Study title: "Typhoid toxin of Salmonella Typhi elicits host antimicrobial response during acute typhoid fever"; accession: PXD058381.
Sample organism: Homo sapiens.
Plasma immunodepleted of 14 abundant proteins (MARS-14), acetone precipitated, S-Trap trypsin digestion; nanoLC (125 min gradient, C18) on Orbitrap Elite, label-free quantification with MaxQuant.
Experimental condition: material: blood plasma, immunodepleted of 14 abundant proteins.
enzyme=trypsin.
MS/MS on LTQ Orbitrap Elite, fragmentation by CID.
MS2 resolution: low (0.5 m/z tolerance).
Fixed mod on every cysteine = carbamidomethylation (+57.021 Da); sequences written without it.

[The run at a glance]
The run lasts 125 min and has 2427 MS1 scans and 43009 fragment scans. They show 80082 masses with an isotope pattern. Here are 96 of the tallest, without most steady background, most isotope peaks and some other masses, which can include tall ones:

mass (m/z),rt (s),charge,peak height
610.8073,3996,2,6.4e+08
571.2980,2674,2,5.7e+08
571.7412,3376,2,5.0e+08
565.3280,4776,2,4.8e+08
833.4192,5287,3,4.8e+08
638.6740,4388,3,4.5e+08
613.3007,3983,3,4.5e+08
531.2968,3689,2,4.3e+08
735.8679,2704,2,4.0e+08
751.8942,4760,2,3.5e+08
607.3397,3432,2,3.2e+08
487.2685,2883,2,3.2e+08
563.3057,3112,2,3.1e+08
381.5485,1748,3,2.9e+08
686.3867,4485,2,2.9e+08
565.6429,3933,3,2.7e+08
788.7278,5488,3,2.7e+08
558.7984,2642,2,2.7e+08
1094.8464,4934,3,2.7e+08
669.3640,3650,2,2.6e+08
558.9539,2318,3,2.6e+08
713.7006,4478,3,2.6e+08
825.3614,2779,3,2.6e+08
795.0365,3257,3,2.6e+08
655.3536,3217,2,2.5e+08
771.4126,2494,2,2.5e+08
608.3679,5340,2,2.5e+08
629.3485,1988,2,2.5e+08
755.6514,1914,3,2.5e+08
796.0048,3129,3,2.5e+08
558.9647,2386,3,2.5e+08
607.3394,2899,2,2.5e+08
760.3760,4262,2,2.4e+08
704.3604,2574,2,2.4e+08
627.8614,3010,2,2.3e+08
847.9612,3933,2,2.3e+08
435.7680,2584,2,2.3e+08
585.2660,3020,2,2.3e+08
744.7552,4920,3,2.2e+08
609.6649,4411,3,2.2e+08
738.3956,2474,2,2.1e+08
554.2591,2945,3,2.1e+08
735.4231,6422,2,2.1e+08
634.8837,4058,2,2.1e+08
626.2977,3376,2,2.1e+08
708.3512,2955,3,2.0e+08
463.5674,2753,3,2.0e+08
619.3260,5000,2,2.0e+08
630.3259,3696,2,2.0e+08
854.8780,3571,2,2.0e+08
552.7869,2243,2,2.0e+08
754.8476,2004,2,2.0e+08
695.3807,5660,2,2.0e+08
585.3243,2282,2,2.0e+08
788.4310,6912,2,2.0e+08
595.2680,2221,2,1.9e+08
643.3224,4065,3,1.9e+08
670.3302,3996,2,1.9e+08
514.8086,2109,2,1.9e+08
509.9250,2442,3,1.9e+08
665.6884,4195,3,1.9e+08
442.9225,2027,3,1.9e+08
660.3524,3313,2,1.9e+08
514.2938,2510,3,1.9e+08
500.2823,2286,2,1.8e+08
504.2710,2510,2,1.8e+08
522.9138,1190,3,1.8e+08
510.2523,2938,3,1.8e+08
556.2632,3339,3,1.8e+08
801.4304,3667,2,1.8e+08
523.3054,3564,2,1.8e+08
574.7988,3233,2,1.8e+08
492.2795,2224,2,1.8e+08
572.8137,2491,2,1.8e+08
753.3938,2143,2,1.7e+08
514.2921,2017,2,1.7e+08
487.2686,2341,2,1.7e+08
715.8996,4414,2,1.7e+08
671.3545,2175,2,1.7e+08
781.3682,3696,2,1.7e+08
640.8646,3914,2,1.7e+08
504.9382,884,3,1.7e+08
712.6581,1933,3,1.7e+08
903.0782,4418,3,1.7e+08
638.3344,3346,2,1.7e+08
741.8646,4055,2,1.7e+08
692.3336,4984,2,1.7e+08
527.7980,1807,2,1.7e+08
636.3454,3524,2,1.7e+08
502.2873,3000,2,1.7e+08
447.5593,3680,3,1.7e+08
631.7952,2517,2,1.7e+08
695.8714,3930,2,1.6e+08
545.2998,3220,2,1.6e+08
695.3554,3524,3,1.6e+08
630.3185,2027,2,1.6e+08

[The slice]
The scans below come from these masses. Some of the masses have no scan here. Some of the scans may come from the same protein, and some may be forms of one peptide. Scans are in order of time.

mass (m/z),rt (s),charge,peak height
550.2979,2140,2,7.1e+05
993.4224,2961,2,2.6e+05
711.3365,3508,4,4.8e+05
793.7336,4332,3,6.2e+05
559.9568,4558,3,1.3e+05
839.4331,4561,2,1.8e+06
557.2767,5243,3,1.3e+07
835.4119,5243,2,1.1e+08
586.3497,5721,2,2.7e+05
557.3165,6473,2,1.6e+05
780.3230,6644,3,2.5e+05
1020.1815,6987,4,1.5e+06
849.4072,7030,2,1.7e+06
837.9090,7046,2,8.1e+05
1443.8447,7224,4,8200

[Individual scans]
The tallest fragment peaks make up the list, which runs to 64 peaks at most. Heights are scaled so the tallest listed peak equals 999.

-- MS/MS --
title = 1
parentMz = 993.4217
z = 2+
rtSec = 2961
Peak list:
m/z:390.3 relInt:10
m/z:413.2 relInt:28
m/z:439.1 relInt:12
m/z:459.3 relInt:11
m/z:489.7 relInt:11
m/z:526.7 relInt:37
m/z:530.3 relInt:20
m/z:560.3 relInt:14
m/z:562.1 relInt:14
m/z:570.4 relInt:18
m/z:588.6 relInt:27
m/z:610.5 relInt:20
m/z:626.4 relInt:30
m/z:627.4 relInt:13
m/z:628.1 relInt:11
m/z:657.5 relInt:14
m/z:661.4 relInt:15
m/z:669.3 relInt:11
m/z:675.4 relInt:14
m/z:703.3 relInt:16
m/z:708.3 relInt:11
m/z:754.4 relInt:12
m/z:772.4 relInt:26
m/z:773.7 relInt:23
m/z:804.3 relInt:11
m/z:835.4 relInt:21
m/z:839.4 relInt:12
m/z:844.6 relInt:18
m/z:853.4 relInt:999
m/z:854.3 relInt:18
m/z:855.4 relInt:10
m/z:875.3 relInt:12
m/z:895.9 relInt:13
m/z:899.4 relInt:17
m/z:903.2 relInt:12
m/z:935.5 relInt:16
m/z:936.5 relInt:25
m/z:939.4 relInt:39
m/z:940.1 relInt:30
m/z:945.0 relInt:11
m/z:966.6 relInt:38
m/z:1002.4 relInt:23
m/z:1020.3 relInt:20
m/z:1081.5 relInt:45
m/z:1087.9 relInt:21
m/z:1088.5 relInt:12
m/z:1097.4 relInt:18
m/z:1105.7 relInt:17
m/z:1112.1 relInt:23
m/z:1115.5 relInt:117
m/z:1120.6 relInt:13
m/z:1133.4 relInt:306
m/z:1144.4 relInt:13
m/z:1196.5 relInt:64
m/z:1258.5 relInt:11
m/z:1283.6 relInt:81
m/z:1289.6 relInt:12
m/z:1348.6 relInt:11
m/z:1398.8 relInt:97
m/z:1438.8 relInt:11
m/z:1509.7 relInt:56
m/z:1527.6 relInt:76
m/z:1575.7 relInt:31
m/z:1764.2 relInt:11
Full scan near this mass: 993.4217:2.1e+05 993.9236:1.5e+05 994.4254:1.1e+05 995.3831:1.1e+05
Fragment ions:
- y7, 853.4
- y8, 966.6
- y9, 1081.5
- y10, 1196.5
- y11, 1283.6
- y12, 1398.8
- y13, 1527.6
- b10, 1133.4
- b14, 1575.7
- y7-H2O, 835.4
- y13-H2O, 1509.7
- b7-H2O, 772.4
- b9-H2O, 1002.4
- b10-H2O, 1115.5
- y7 13C, 854.3
Assignment: ETDIEDSDDIPEDTTYK (99%)

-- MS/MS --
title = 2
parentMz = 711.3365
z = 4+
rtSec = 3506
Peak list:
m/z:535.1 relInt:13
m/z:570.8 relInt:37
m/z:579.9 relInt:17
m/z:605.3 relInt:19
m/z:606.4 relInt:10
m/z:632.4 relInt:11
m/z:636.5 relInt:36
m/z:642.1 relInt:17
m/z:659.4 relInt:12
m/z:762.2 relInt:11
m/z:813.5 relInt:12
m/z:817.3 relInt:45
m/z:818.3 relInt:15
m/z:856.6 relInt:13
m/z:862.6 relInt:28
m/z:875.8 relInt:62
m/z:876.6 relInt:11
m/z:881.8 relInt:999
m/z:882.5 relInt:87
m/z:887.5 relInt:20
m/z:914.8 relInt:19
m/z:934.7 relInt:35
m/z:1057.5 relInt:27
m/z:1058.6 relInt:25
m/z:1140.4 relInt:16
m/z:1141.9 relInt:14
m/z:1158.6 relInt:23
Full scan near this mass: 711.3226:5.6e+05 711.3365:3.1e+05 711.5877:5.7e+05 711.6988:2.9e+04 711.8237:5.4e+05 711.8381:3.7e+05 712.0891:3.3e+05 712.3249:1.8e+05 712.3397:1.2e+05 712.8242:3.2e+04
Fragment ions:
- b16 2+, 817.3
- b17 2+, 881.8
- y7-H2O, 862.6
- a10, 1057.5
Assignment: NSPCVSVLLDSSTDASEQ(deam)ACVGIYIR (20%); alternatively N(deam)SPCVSVLLDSSTDASEQACVGIYIR (10%)

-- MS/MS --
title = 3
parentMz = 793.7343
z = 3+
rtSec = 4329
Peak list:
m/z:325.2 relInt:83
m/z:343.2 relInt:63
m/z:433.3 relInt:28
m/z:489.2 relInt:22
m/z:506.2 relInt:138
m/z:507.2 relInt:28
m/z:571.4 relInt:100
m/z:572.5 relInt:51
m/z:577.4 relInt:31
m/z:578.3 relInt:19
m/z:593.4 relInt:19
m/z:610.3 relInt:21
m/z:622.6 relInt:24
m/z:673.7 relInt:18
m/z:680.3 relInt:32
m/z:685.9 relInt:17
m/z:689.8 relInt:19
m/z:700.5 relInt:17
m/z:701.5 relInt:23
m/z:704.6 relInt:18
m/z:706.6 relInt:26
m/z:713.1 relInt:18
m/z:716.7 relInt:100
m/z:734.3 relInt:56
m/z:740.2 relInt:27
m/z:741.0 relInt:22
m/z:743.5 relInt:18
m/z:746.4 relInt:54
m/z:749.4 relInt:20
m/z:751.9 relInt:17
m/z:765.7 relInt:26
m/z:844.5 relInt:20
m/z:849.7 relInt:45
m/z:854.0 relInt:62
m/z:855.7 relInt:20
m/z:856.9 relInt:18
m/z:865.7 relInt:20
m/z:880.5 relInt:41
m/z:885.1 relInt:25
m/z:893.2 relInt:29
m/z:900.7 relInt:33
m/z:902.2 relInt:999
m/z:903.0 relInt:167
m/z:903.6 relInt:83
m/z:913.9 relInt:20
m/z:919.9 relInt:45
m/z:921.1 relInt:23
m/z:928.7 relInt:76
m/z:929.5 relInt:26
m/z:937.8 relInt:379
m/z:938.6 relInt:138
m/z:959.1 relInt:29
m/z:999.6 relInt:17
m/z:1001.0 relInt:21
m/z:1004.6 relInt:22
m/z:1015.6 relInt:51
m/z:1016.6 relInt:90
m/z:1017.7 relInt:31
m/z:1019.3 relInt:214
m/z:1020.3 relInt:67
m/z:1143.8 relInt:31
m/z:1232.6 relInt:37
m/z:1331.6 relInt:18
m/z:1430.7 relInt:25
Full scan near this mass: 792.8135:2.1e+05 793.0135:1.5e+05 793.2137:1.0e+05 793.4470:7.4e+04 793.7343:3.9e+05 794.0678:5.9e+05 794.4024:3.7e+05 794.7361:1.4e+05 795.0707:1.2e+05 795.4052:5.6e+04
Fragment ions:
- y5, 571.4
- y6, 700.5
- y8, 900.7
- y9, 1015.6
- y10, 1143.8
- y16 2+, 902.2
- y17 2+, 937.8
- y18 2+, 1019.3
- b3, 343.2
- b4, 506.2
- b5, 577.4
- y15-H2O 2+, 844.5
- y19-H2O 3+, 716.7
- b3-H2O, 325.2
- b4-NH3, 489.2
- b4 13C, 507.2
Assignment: (fo)-DAQYAPGYDKVKDISEVVTPR (85%)

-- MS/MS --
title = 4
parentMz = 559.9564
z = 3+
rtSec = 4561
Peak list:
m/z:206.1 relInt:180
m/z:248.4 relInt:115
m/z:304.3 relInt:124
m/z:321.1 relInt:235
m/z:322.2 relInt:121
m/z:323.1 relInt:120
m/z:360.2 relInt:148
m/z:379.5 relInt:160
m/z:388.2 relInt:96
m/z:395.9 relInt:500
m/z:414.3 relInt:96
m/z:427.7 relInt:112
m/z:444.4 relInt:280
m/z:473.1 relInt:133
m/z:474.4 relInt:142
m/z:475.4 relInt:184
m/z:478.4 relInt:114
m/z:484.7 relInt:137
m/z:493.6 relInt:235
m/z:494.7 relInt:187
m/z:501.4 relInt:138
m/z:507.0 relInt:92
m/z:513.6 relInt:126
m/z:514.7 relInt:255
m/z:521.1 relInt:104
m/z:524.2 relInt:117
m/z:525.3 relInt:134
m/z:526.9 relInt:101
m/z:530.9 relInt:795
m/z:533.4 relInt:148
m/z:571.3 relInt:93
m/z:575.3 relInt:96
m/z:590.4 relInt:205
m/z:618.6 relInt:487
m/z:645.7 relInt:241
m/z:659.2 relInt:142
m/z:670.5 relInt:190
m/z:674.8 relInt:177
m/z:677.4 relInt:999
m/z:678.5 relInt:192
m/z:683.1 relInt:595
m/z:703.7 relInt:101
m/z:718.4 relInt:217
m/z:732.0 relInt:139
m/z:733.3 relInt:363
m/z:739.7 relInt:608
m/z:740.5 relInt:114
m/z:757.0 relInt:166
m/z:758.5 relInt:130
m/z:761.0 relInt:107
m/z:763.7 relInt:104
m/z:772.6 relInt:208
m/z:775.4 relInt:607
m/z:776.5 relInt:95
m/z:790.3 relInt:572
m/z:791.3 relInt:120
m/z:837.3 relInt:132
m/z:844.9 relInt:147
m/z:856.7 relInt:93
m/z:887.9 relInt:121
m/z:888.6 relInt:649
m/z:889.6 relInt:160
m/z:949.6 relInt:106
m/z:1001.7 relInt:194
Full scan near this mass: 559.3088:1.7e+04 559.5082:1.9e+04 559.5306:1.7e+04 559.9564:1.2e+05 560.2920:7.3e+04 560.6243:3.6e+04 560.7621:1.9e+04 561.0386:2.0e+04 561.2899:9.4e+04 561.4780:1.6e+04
Fragment ions:
- y4, 475.4
- y5, 590.4
- y6, 677.4
- y7, 790.3
- y7 2+, 395.9
- b3, 360.2
- b7, 718.4
- b8, 775.4
- b9, 888.6
- b10 2+, 501.4
- b8 2+ or y3, 388.2
- y6 13C, 678.5
- b8 13C, 776.5
- y7 13C, 791.3
- b9 13C, 889.6
Assignment: MPMGLSTGIISDSQIK (99%)

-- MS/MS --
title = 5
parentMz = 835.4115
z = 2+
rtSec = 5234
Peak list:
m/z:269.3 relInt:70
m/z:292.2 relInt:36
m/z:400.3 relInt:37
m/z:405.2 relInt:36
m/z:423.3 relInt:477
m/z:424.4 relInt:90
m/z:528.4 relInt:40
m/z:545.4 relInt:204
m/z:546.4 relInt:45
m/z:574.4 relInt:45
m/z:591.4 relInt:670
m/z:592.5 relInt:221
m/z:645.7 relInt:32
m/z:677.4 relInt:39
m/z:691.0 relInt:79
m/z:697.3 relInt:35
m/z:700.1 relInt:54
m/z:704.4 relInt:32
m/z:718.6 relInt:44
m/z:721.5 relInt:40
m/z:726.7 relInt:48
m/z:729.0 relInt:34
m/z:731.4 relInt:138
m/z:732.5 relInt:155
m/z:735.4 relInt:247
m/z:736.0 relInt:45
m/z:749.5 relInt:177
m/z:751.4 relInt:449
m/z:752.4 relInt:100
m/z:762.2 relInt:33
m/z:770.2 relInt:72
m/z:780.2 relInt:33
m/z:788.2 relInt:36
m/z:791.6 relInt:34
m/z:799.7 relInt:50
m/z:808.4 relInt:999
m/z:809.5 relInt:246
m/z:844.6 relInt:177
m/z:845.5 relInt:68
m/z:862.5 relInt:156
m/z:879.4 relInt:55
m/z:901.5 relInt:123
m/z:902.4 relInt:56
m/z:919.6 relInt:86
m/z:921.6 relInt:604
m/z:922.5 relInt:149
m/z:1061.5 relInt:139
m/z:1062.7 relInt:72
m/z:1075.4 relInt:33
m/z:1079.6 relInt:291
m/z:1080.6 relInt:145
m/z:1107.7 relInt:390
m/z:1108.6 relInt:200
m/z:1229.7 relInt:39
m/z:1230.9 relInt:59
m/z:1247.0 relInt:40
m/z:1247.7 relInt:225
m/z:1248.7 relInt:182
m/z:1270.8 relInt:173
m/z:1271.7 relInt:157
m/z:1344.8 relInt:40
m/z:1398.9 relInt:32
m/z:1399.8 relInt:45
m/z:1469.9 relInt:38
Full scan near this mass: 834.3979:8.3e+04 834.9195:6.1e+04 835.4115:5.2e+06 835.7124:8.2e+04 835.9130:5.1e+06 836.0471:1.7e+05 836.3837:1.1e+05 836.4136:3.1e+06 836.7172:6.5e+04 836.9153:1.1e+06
Fragment ions:
- y2, 269.3
- y4, 423.3
- y6, 591.4
- y7, 751.4
- y8, 808.4
- y9, 921.6
- y10, 1107.7
- y11, 1270.8
- y12, 1398.9
- y12 2+, 700.1
- y13, 1469.9
- y13 2+, 735.4
- b4, 400.3
- b6, 749.5
- b7, 862.5
- b8, 919.6
- b9, 1079.6
- b11, 1247.7
- b12, 1344.8
- y6-NH3, 574.4
- b5-H2O, 545.4
- b6-H2O, 731.4
- b6-NH3, 732.5
- b7-H2O, 844.6
- b8-H2O, 901.5
- b9-H2O, 1061.5
- b11-H2O, 1229.7
- a6, 721.5
- y4 13C, 424.4
- y6 13C, 592.5
- y7 13C, 752.4
- y8 13C, 809.5
- b8-H2O 13C, 902.4
- y9 13C, 922.5
- b9 13C, 1080.6
- y10 13C, 1108.6
- b11 13C, 1248.7
- y11 13C, 1271.7
Assignment: SIAQYWLGCPAPGHL (99%)

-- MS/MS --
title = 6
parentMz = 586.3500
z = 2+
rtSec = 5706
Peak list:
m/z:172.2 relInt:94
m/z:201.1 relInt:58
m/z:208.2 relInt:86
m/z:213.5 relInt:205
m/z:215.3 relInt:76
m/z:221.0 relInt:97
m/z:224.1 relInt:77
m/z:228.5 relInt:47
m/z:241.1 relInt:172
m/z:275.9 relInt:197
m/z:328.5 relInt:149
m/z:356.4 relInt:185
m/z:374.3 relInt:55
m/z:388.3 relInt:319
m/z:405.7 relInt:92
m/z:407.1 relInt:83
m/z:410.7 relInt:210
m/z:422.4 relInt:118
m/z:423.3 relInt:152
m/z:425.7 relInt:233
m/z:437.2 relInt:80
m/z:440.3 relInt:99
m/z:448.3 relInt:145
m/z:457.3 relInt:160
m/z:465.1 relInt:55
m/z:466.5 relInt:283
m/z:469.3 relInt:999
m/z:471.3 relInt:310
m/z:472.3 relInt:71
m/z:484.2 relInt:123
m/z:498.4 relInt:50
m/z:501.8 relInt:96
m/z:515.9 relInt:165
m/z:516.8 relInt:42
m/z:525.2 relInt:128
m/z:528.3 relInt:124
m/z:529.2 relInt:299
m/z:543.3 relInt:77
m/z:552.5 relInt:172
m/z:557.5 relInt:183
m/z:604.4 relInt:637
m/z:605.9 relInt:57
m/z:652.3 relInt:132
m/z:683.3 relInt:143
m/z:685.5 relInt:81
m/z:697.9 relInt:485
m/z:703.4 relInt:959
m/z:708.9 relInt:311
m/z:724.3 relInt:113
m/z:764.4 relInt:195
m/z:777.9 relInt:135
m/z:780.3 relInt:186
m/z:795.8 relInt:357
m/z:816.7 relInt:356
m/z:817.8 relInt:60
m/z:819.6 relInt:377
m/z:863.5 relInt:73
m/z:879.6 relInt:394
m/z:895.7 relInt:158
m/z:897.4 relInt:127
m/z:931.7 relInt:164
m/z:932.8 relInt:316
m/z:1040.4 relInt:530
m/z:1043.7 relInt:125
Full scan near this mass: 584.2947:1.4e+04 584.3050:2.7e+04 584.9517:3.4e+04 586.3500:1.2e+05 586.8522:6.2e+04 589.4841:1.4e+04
Fragment ions:
- y3, 388.3
- y5, 604.4
- y6, 703.4
- y7, 816.7
- y8, 931.7
- y8 2+, 466.5
- y9 2+, 515.9
- b2, 241.1
- b4, 469.3
- b8, 897.4
- y6-H2O, 685.5
- b2-NH3, 224.1
- y7 13C, 817.8
Assignment: (fo)-IVDLVSELKK (90%)

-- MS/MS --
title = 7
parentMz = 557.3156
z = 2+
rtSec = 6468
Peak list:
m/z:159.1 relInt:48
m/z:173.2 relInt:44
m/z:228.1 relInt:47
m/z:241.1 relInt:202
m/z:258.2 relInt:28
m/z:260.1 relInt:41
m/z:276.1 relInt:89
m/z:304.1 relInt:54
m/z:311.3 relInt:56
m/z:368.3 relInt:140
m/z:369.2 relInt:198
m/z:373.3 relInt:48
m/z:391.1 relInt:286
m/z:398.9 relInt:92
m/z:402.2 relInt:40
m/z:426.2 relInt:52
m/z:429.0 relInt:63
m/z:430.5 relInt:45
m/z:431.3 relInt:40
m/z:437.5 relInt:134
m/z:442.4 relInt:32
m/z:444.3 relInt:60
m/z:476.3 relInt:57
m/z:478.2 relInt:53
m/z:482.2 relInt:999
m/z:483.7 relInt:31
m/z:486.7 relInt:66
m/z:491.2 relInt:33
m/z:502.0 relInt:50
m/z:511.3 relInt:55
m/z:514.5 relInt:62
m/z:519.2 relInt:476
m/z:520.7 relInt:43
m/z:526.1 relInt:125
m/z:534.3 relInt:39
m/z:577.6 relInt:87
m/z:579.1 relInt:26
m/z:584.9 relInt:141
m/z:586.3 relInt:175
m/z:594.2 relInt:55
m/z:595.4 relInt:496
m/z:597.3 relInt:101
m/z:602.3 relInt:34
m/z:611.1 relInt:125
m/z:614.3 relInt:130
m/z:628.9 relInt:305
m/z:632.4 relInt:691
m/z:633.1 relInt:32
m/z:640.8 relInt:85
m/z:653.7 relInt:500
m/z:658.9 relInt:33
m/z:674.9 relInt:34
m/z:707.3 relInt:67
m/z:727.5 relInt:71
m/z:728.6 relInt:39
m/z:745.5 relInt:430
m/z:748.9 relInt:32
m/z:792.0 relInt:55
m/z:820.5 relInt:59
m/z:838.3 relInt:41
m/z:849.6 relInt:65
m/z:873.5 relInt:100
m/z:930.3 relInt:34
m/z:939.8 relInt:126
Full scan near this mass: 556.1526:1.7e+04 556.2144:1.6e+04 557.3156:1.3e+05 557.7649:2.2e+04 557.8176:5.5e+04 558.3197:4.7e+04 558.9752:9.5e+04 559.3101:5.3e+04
Fragment ions:
- y2, 276.1
- y3, 391.1
- y4, 519.2
- y5, 632.4
- y6, 745.5
- y7, 873.5
- y7 2+, 437.5
- b2, 241.1
- b3, 369.2
- b4, 482.2
- b5, 595.4
- b8, 939.8
- y2-H2O, 258.2
- y5-H2O, 614.3
- y6-H2O, 727.5
- b7-H2O, 820.5
- y6-H2O 13C, 728.6
Assignment: (fo)-IVQLIQDTR (90%)

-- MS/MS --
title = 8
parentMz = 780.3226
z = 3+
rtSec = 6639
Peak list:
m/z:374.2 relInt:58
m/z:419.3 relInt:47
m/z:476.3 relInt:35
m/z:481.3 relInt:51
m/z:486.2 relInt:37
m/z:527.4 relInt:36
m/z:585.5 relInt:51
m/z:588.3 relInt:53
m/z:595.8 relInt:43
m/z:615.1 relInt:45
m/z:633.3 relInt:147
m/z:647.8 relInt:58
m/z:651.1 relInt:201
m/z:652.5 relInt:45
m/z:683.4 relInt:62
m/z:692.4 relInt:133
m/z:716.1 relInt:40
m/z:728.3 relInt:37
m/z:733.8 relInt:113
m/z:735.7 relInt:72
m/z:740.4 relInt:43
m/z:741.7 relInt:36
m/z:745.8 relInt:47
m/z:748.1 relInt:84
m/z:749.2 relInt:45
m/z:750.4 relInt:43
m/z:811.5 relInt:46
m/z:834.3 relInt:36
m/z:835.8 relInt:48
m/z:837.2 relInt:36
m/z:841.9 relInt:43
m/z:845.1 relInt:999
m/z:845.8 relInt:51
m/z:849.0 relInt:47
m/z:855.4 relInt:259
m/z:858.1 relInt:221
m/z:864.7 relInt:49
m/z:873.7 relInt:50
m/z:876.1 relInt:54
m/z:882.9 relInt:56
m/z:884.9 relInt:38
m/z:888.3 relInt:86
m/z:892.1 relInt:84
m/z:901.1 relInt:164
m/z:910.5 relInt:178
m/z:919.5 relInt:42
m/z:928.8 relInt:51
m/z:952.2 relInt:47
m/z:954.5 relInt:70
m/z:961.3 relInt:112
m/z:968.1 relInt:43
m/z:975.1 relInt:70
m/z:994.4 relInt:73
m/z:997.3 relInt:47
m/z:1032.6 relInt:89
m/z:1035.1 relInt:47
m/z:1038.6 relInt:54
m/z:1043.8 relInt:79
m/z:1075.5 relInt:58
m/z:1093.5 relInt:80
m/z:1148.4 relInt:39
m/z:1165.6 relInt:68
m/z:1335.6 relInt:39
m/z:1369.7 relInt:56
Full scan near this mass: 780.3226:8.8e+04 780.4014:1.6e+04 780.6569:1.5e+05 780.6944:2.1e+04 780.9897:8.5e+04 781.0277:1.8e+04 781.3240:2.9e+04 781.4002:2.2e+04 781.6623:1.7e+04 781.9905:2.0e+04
Fragment ions:
- y6, 692.4
- y7, 855.4
- y8, 954.5
- y14 2+, 845.1
- y15 2+, 910.5
- y16 2+, 961.3
- b4, 419.3
- b17 2+, 968.1
- b18 2+, 1032.6
- b6-H2O, 633.3
- b13-H2O 2+, 733.8
Assignment: GDVFTMPEDEYTVYDDGEEK (90%)

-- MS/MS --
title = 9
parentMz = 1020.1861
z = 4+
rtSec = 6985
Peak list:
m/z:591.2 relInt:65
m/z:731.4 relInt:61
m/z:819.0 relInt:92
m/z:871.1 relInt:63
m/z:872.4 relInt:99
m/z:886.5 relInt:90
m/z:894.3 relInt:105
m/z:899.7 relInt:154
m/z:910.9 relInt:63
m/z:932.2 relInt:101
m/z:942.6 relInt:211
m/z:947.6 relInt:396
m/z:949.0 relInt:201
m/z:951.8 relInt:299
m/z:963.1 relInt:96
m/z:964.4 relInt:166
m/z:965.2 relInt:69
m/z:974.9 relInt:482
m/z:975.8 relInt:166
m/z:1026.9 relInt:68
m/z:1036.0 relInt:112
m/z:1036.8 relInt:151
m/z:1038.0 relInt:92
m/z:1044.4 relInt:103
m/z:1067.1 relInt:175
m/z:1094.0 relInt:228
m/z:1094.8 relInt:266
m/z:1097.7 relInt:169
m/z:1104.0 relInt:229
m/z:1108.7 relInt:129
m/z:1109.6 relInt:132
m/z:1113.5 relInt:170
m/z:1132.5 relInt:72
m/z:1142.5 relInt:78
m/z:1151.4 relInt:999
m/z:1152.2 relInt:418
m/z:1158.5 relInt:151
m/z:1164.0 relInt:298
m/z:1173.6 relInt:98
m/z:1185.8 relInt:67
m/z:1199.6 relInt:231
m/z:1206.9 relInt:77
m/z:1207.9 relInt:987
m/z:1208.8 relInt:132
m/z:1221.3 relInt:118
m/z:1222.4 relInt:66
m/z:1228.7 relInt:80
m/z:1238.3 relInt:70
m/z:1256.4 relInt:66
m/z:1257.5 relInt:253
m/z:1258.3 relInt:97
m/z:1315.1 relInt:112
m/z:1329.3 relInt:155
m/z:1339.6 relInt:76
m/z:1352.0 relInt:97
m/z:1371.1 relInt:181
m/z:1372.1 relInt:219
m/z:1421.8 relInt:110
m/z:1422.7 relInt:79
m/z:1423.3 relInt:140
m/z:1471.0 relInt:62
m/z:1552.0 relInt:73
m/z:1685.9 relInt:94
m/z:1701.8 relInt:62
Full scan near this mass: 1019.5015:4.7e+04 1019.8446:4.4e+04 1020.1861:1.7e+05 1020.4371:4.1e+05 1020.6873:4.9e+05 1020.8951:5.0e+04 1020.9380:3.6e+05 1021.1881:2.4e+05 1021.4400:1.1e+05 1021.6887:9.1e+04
Fragment ions: no assignments
Assignment: unknown

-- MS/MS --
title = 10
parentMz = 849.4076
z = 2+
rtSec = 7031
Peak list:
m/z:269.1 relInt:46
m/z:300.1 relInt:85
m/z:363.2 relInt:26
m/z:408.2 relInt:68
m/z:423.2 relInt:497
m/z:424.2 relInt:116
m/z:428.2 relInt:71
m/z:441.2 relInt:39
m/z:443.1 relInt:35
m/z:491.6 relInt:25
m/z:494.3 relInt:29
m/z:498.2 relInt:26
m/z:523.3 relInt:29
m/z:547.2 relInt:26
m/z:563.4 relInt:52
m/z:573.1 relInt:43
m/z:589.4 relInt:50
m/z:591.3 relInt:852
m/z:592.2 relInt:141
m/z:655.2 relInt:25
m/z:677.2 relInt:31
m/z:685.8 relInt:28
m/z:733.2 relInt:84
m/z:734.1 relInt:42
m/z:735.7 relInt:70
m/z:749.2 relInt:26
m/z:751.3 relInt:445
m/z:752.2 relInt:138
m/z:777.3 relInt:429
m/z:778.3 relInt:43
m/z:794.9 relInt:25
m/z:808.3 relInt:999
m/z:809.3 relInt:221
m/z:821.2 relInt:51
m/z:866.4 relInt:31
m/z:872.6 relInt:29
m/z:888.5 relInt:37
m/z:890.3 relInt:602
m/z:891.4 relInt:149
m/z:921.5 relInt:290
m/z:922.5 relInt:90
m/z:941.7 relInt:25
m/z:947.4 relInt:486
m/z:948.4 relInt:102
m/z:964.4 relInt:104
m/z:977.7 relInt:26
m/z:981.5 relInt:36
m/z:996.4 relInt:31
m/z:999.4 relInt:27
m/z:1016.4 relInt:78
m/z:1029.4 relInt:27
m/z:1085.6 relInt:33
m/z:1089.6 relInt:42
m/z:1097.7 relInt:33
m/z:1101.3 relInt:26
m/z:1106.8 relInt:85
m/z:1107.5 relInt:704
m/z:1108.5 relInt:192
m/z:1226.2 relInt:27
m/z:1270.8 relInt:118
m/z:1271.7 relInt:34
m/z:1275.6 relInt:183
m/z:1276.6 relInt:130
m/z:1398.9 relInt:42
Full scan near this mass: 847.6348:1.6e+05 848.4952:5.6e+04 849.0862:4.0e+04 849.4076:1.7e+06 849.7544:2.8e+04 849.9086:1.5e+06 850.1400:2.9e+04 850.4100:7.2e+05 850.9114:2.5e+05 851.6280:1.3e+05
Compared with scan 5, the neutral mass is about 27.99 Da heavier. Recurring here: scan 5's y2, y4, y7, y8, y9 and y10. Shifted by that mass: scan 5's b4 to 428.2, b6 to 777.3, b7 to 890.3, b8 to 947.4, b11 to 1275.6.
Fragment ions:
- y2, 269.1
- y4, 423.2
- y5, 494.3
- y7, 751.3
- y8, 808.3
- y9, 921.5
- y10, 1107.5
- b3, 300.1
- b4, 428.2
- b6, 777.3
- b7, 890.3
- b8, 947.4
- b11, 1275.6
- a5, 563.4
- y6 or b5, 591.3
- y4 13C, 424.2
- y7 13C, 752.2
- b6 13C, 778.3
- y8 13C, 809.3
- b7 13C, 891.4
- y9 13C, 922.5
- b8 13C, 948.4
- y10 13C, 1108.5
- b11 13C, 1276.6
Assignment: (fo)-SIAQYWLGCPAPGHL (90%)

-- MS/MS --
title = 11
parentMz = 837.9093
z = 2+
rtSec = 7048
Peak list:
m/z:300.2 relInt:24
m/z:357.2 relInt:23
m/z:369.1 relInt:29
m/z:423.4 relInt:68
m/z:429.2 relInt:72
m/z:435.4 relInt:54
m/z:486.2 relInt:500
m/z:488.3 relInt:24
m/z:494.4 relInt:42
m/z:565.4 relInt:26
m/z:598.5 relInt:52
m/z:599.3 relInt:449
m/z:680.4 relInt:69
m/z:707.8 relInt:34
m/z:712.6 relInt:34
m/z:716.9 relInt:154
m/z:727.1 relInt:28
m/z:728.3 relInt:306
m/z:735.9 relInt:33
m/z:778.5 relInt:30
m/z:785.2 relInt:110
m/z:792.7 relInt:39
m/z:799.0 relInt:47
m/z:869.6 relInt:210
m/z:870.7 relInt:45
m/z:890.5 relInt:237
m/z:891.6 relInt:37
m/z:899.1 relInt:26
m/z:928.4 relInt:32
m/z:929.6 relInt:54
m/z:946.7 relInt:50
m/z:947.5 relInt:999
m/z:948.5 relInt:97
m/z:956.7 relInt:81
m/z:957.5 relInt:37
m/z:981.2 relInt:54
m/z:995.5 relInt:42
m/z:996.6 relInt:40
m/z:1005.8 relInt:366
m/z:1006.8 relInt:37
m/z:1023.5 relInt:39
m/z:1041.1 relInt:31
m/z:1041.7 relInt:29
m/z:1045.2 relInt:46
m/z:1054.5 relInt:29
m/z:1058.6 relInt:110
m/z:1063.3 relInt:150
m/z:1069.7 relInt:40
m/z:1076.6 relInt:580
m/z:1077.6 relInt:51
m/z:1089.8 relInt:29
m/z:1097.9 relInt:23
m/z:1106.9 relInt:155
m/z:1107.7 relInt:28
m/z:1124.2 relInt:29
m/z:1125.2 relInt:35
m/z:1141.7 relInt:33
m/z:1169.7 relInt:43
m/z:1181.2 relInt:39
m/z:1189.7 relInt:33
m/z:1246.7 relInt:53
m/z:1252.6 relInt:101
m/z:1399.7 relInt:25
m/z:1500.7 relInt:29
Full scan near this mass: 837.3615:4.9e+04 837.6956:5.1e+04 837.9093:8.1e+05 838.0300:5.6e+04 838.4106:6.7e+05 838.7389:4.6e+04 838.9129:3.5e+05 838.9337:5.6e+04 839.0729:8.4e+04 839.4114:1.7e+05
Fragment ions:
- y3, 423.4
- y4, 494.4
- y5, 565.4
- y6, 680.4
- y8, 890.5
- y9, 947.5
- y10, 1076.6
- y11, 1189.7
- y12, 1246.7
- y13 2+, 716.9
- b3, 429.2
- b4, 486.2
- b5, 599.3
- b6, 728.3
- b7, 785.2
- b9, 995.5
- b12, 1252.6
- b13, 1399.7
- b14, 1500.7
- y9-H2O, 929.6
- y10-H2O, 1058.6
- y8 13C, 891.6
- y9 13C, 948.5
- y10 13C, 1077.6
Assignment: (fo)-DVWGIEGPIDAAFTR (90%)

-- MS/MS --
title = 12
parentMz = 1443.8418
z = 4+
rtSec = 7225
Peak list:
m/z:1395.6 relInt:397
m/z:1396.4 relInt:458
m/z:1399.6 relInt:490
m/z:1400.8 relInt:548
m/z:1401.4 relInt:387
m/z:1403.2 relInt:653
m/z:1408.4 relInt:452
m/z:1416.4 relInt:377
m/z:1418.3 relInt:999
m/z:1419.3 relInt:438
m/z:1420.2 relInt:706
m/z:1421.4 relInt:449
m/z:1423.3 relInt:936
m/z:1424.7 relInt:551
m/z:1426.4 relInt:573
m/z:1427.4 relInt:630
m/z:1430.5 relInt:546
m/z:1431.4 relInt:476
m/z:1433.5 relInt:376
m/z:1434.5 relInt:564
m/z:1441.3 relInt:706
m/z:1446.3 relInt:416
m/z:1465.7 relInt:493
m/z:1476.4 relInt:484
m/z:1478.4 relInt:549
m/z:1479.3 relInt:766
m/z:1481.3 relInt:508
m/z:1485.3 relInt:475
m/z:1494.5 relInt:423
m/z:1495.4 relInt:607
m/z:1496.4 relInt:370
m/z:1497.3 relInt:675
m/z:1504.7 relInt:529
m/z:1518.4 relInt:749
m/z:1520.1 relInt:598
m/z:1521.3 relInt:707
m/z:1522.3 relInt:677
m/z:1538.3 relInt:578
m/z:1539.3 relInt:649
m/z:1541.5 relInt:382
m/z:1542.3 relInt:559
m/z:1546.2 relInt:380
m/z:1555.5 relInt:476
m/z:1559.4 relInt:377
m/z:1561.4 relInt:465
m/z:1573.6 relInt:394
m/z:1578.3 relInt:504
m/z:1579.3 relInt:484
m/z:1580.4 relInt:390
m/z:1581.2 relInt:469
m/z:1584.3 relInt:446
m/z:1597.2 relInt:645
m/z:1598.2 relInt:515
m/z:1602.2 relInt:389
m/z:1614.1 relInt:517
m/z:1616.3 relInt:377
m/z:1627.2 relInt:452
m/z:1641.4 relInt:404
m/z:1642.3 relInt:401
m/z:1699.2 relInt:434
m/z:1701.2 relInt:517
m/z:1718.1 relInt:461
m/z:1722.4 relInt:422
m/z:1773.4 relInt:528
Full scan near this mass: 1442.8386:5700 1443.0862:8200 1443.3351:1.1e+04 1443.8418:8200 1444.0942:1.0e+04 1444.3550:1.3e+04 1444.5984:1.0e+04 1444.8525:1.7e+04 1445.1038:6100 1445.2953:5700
Fragment ions: no assignments
Assignment: no confident match

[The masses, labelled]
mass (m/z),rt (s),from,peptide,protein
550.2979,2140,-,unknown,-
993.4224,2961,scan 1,ETDIEDSDDIPEDTTYK,F5
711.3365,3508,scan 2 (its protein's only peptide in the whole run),NSPCVSVLLDSSTDASEQ(deam)ACVGIYIR (only a guess),"ZNF862, if the peptide is right (rests on one peptide)"
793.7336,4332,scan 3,(fo)-DAQYAPGYDKVKDISEVVTPR,CFB
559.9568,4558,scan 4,MPMGLSTGIISDSQIK,F5
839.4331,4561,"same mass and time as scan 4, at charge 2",MPMGLSTGIISDSQIK,F5
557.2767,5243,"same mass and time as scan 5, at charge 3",SIAQYWLGCPAPGHL,VTN
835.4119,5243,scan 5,SIAQYWLGCPAPGHL,VTN
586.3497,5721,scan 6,(fo)-IVDLVSELKK,SERPINA4
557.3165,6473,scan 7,(fo)-IVQLIQDTR,CPN1
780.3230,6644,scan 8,GDVFTMPEDEYTVYDDGEEK,VTN
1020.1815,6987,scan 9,unknown,-
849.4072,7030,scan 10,(fo)-SIAQYWLGCPAPGHL,VTN
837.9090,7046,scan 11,(fo)-DVWGIEGPIDAAFTR,VTN
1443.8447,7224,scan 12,unknown,-

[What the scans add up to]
- Scans 1 and 4: 2 peptides of Coagulation factor V (F5, P12259). These scans cover residues 1600-1616 and 1909-1924 of its 2224 residues.
- Scans 5, 8, 10 and 11: 3 peptides of Vitronectin (VTN, P04004). These scans cover residues 65-84, 198-212 and 464-478 of its 478 residues.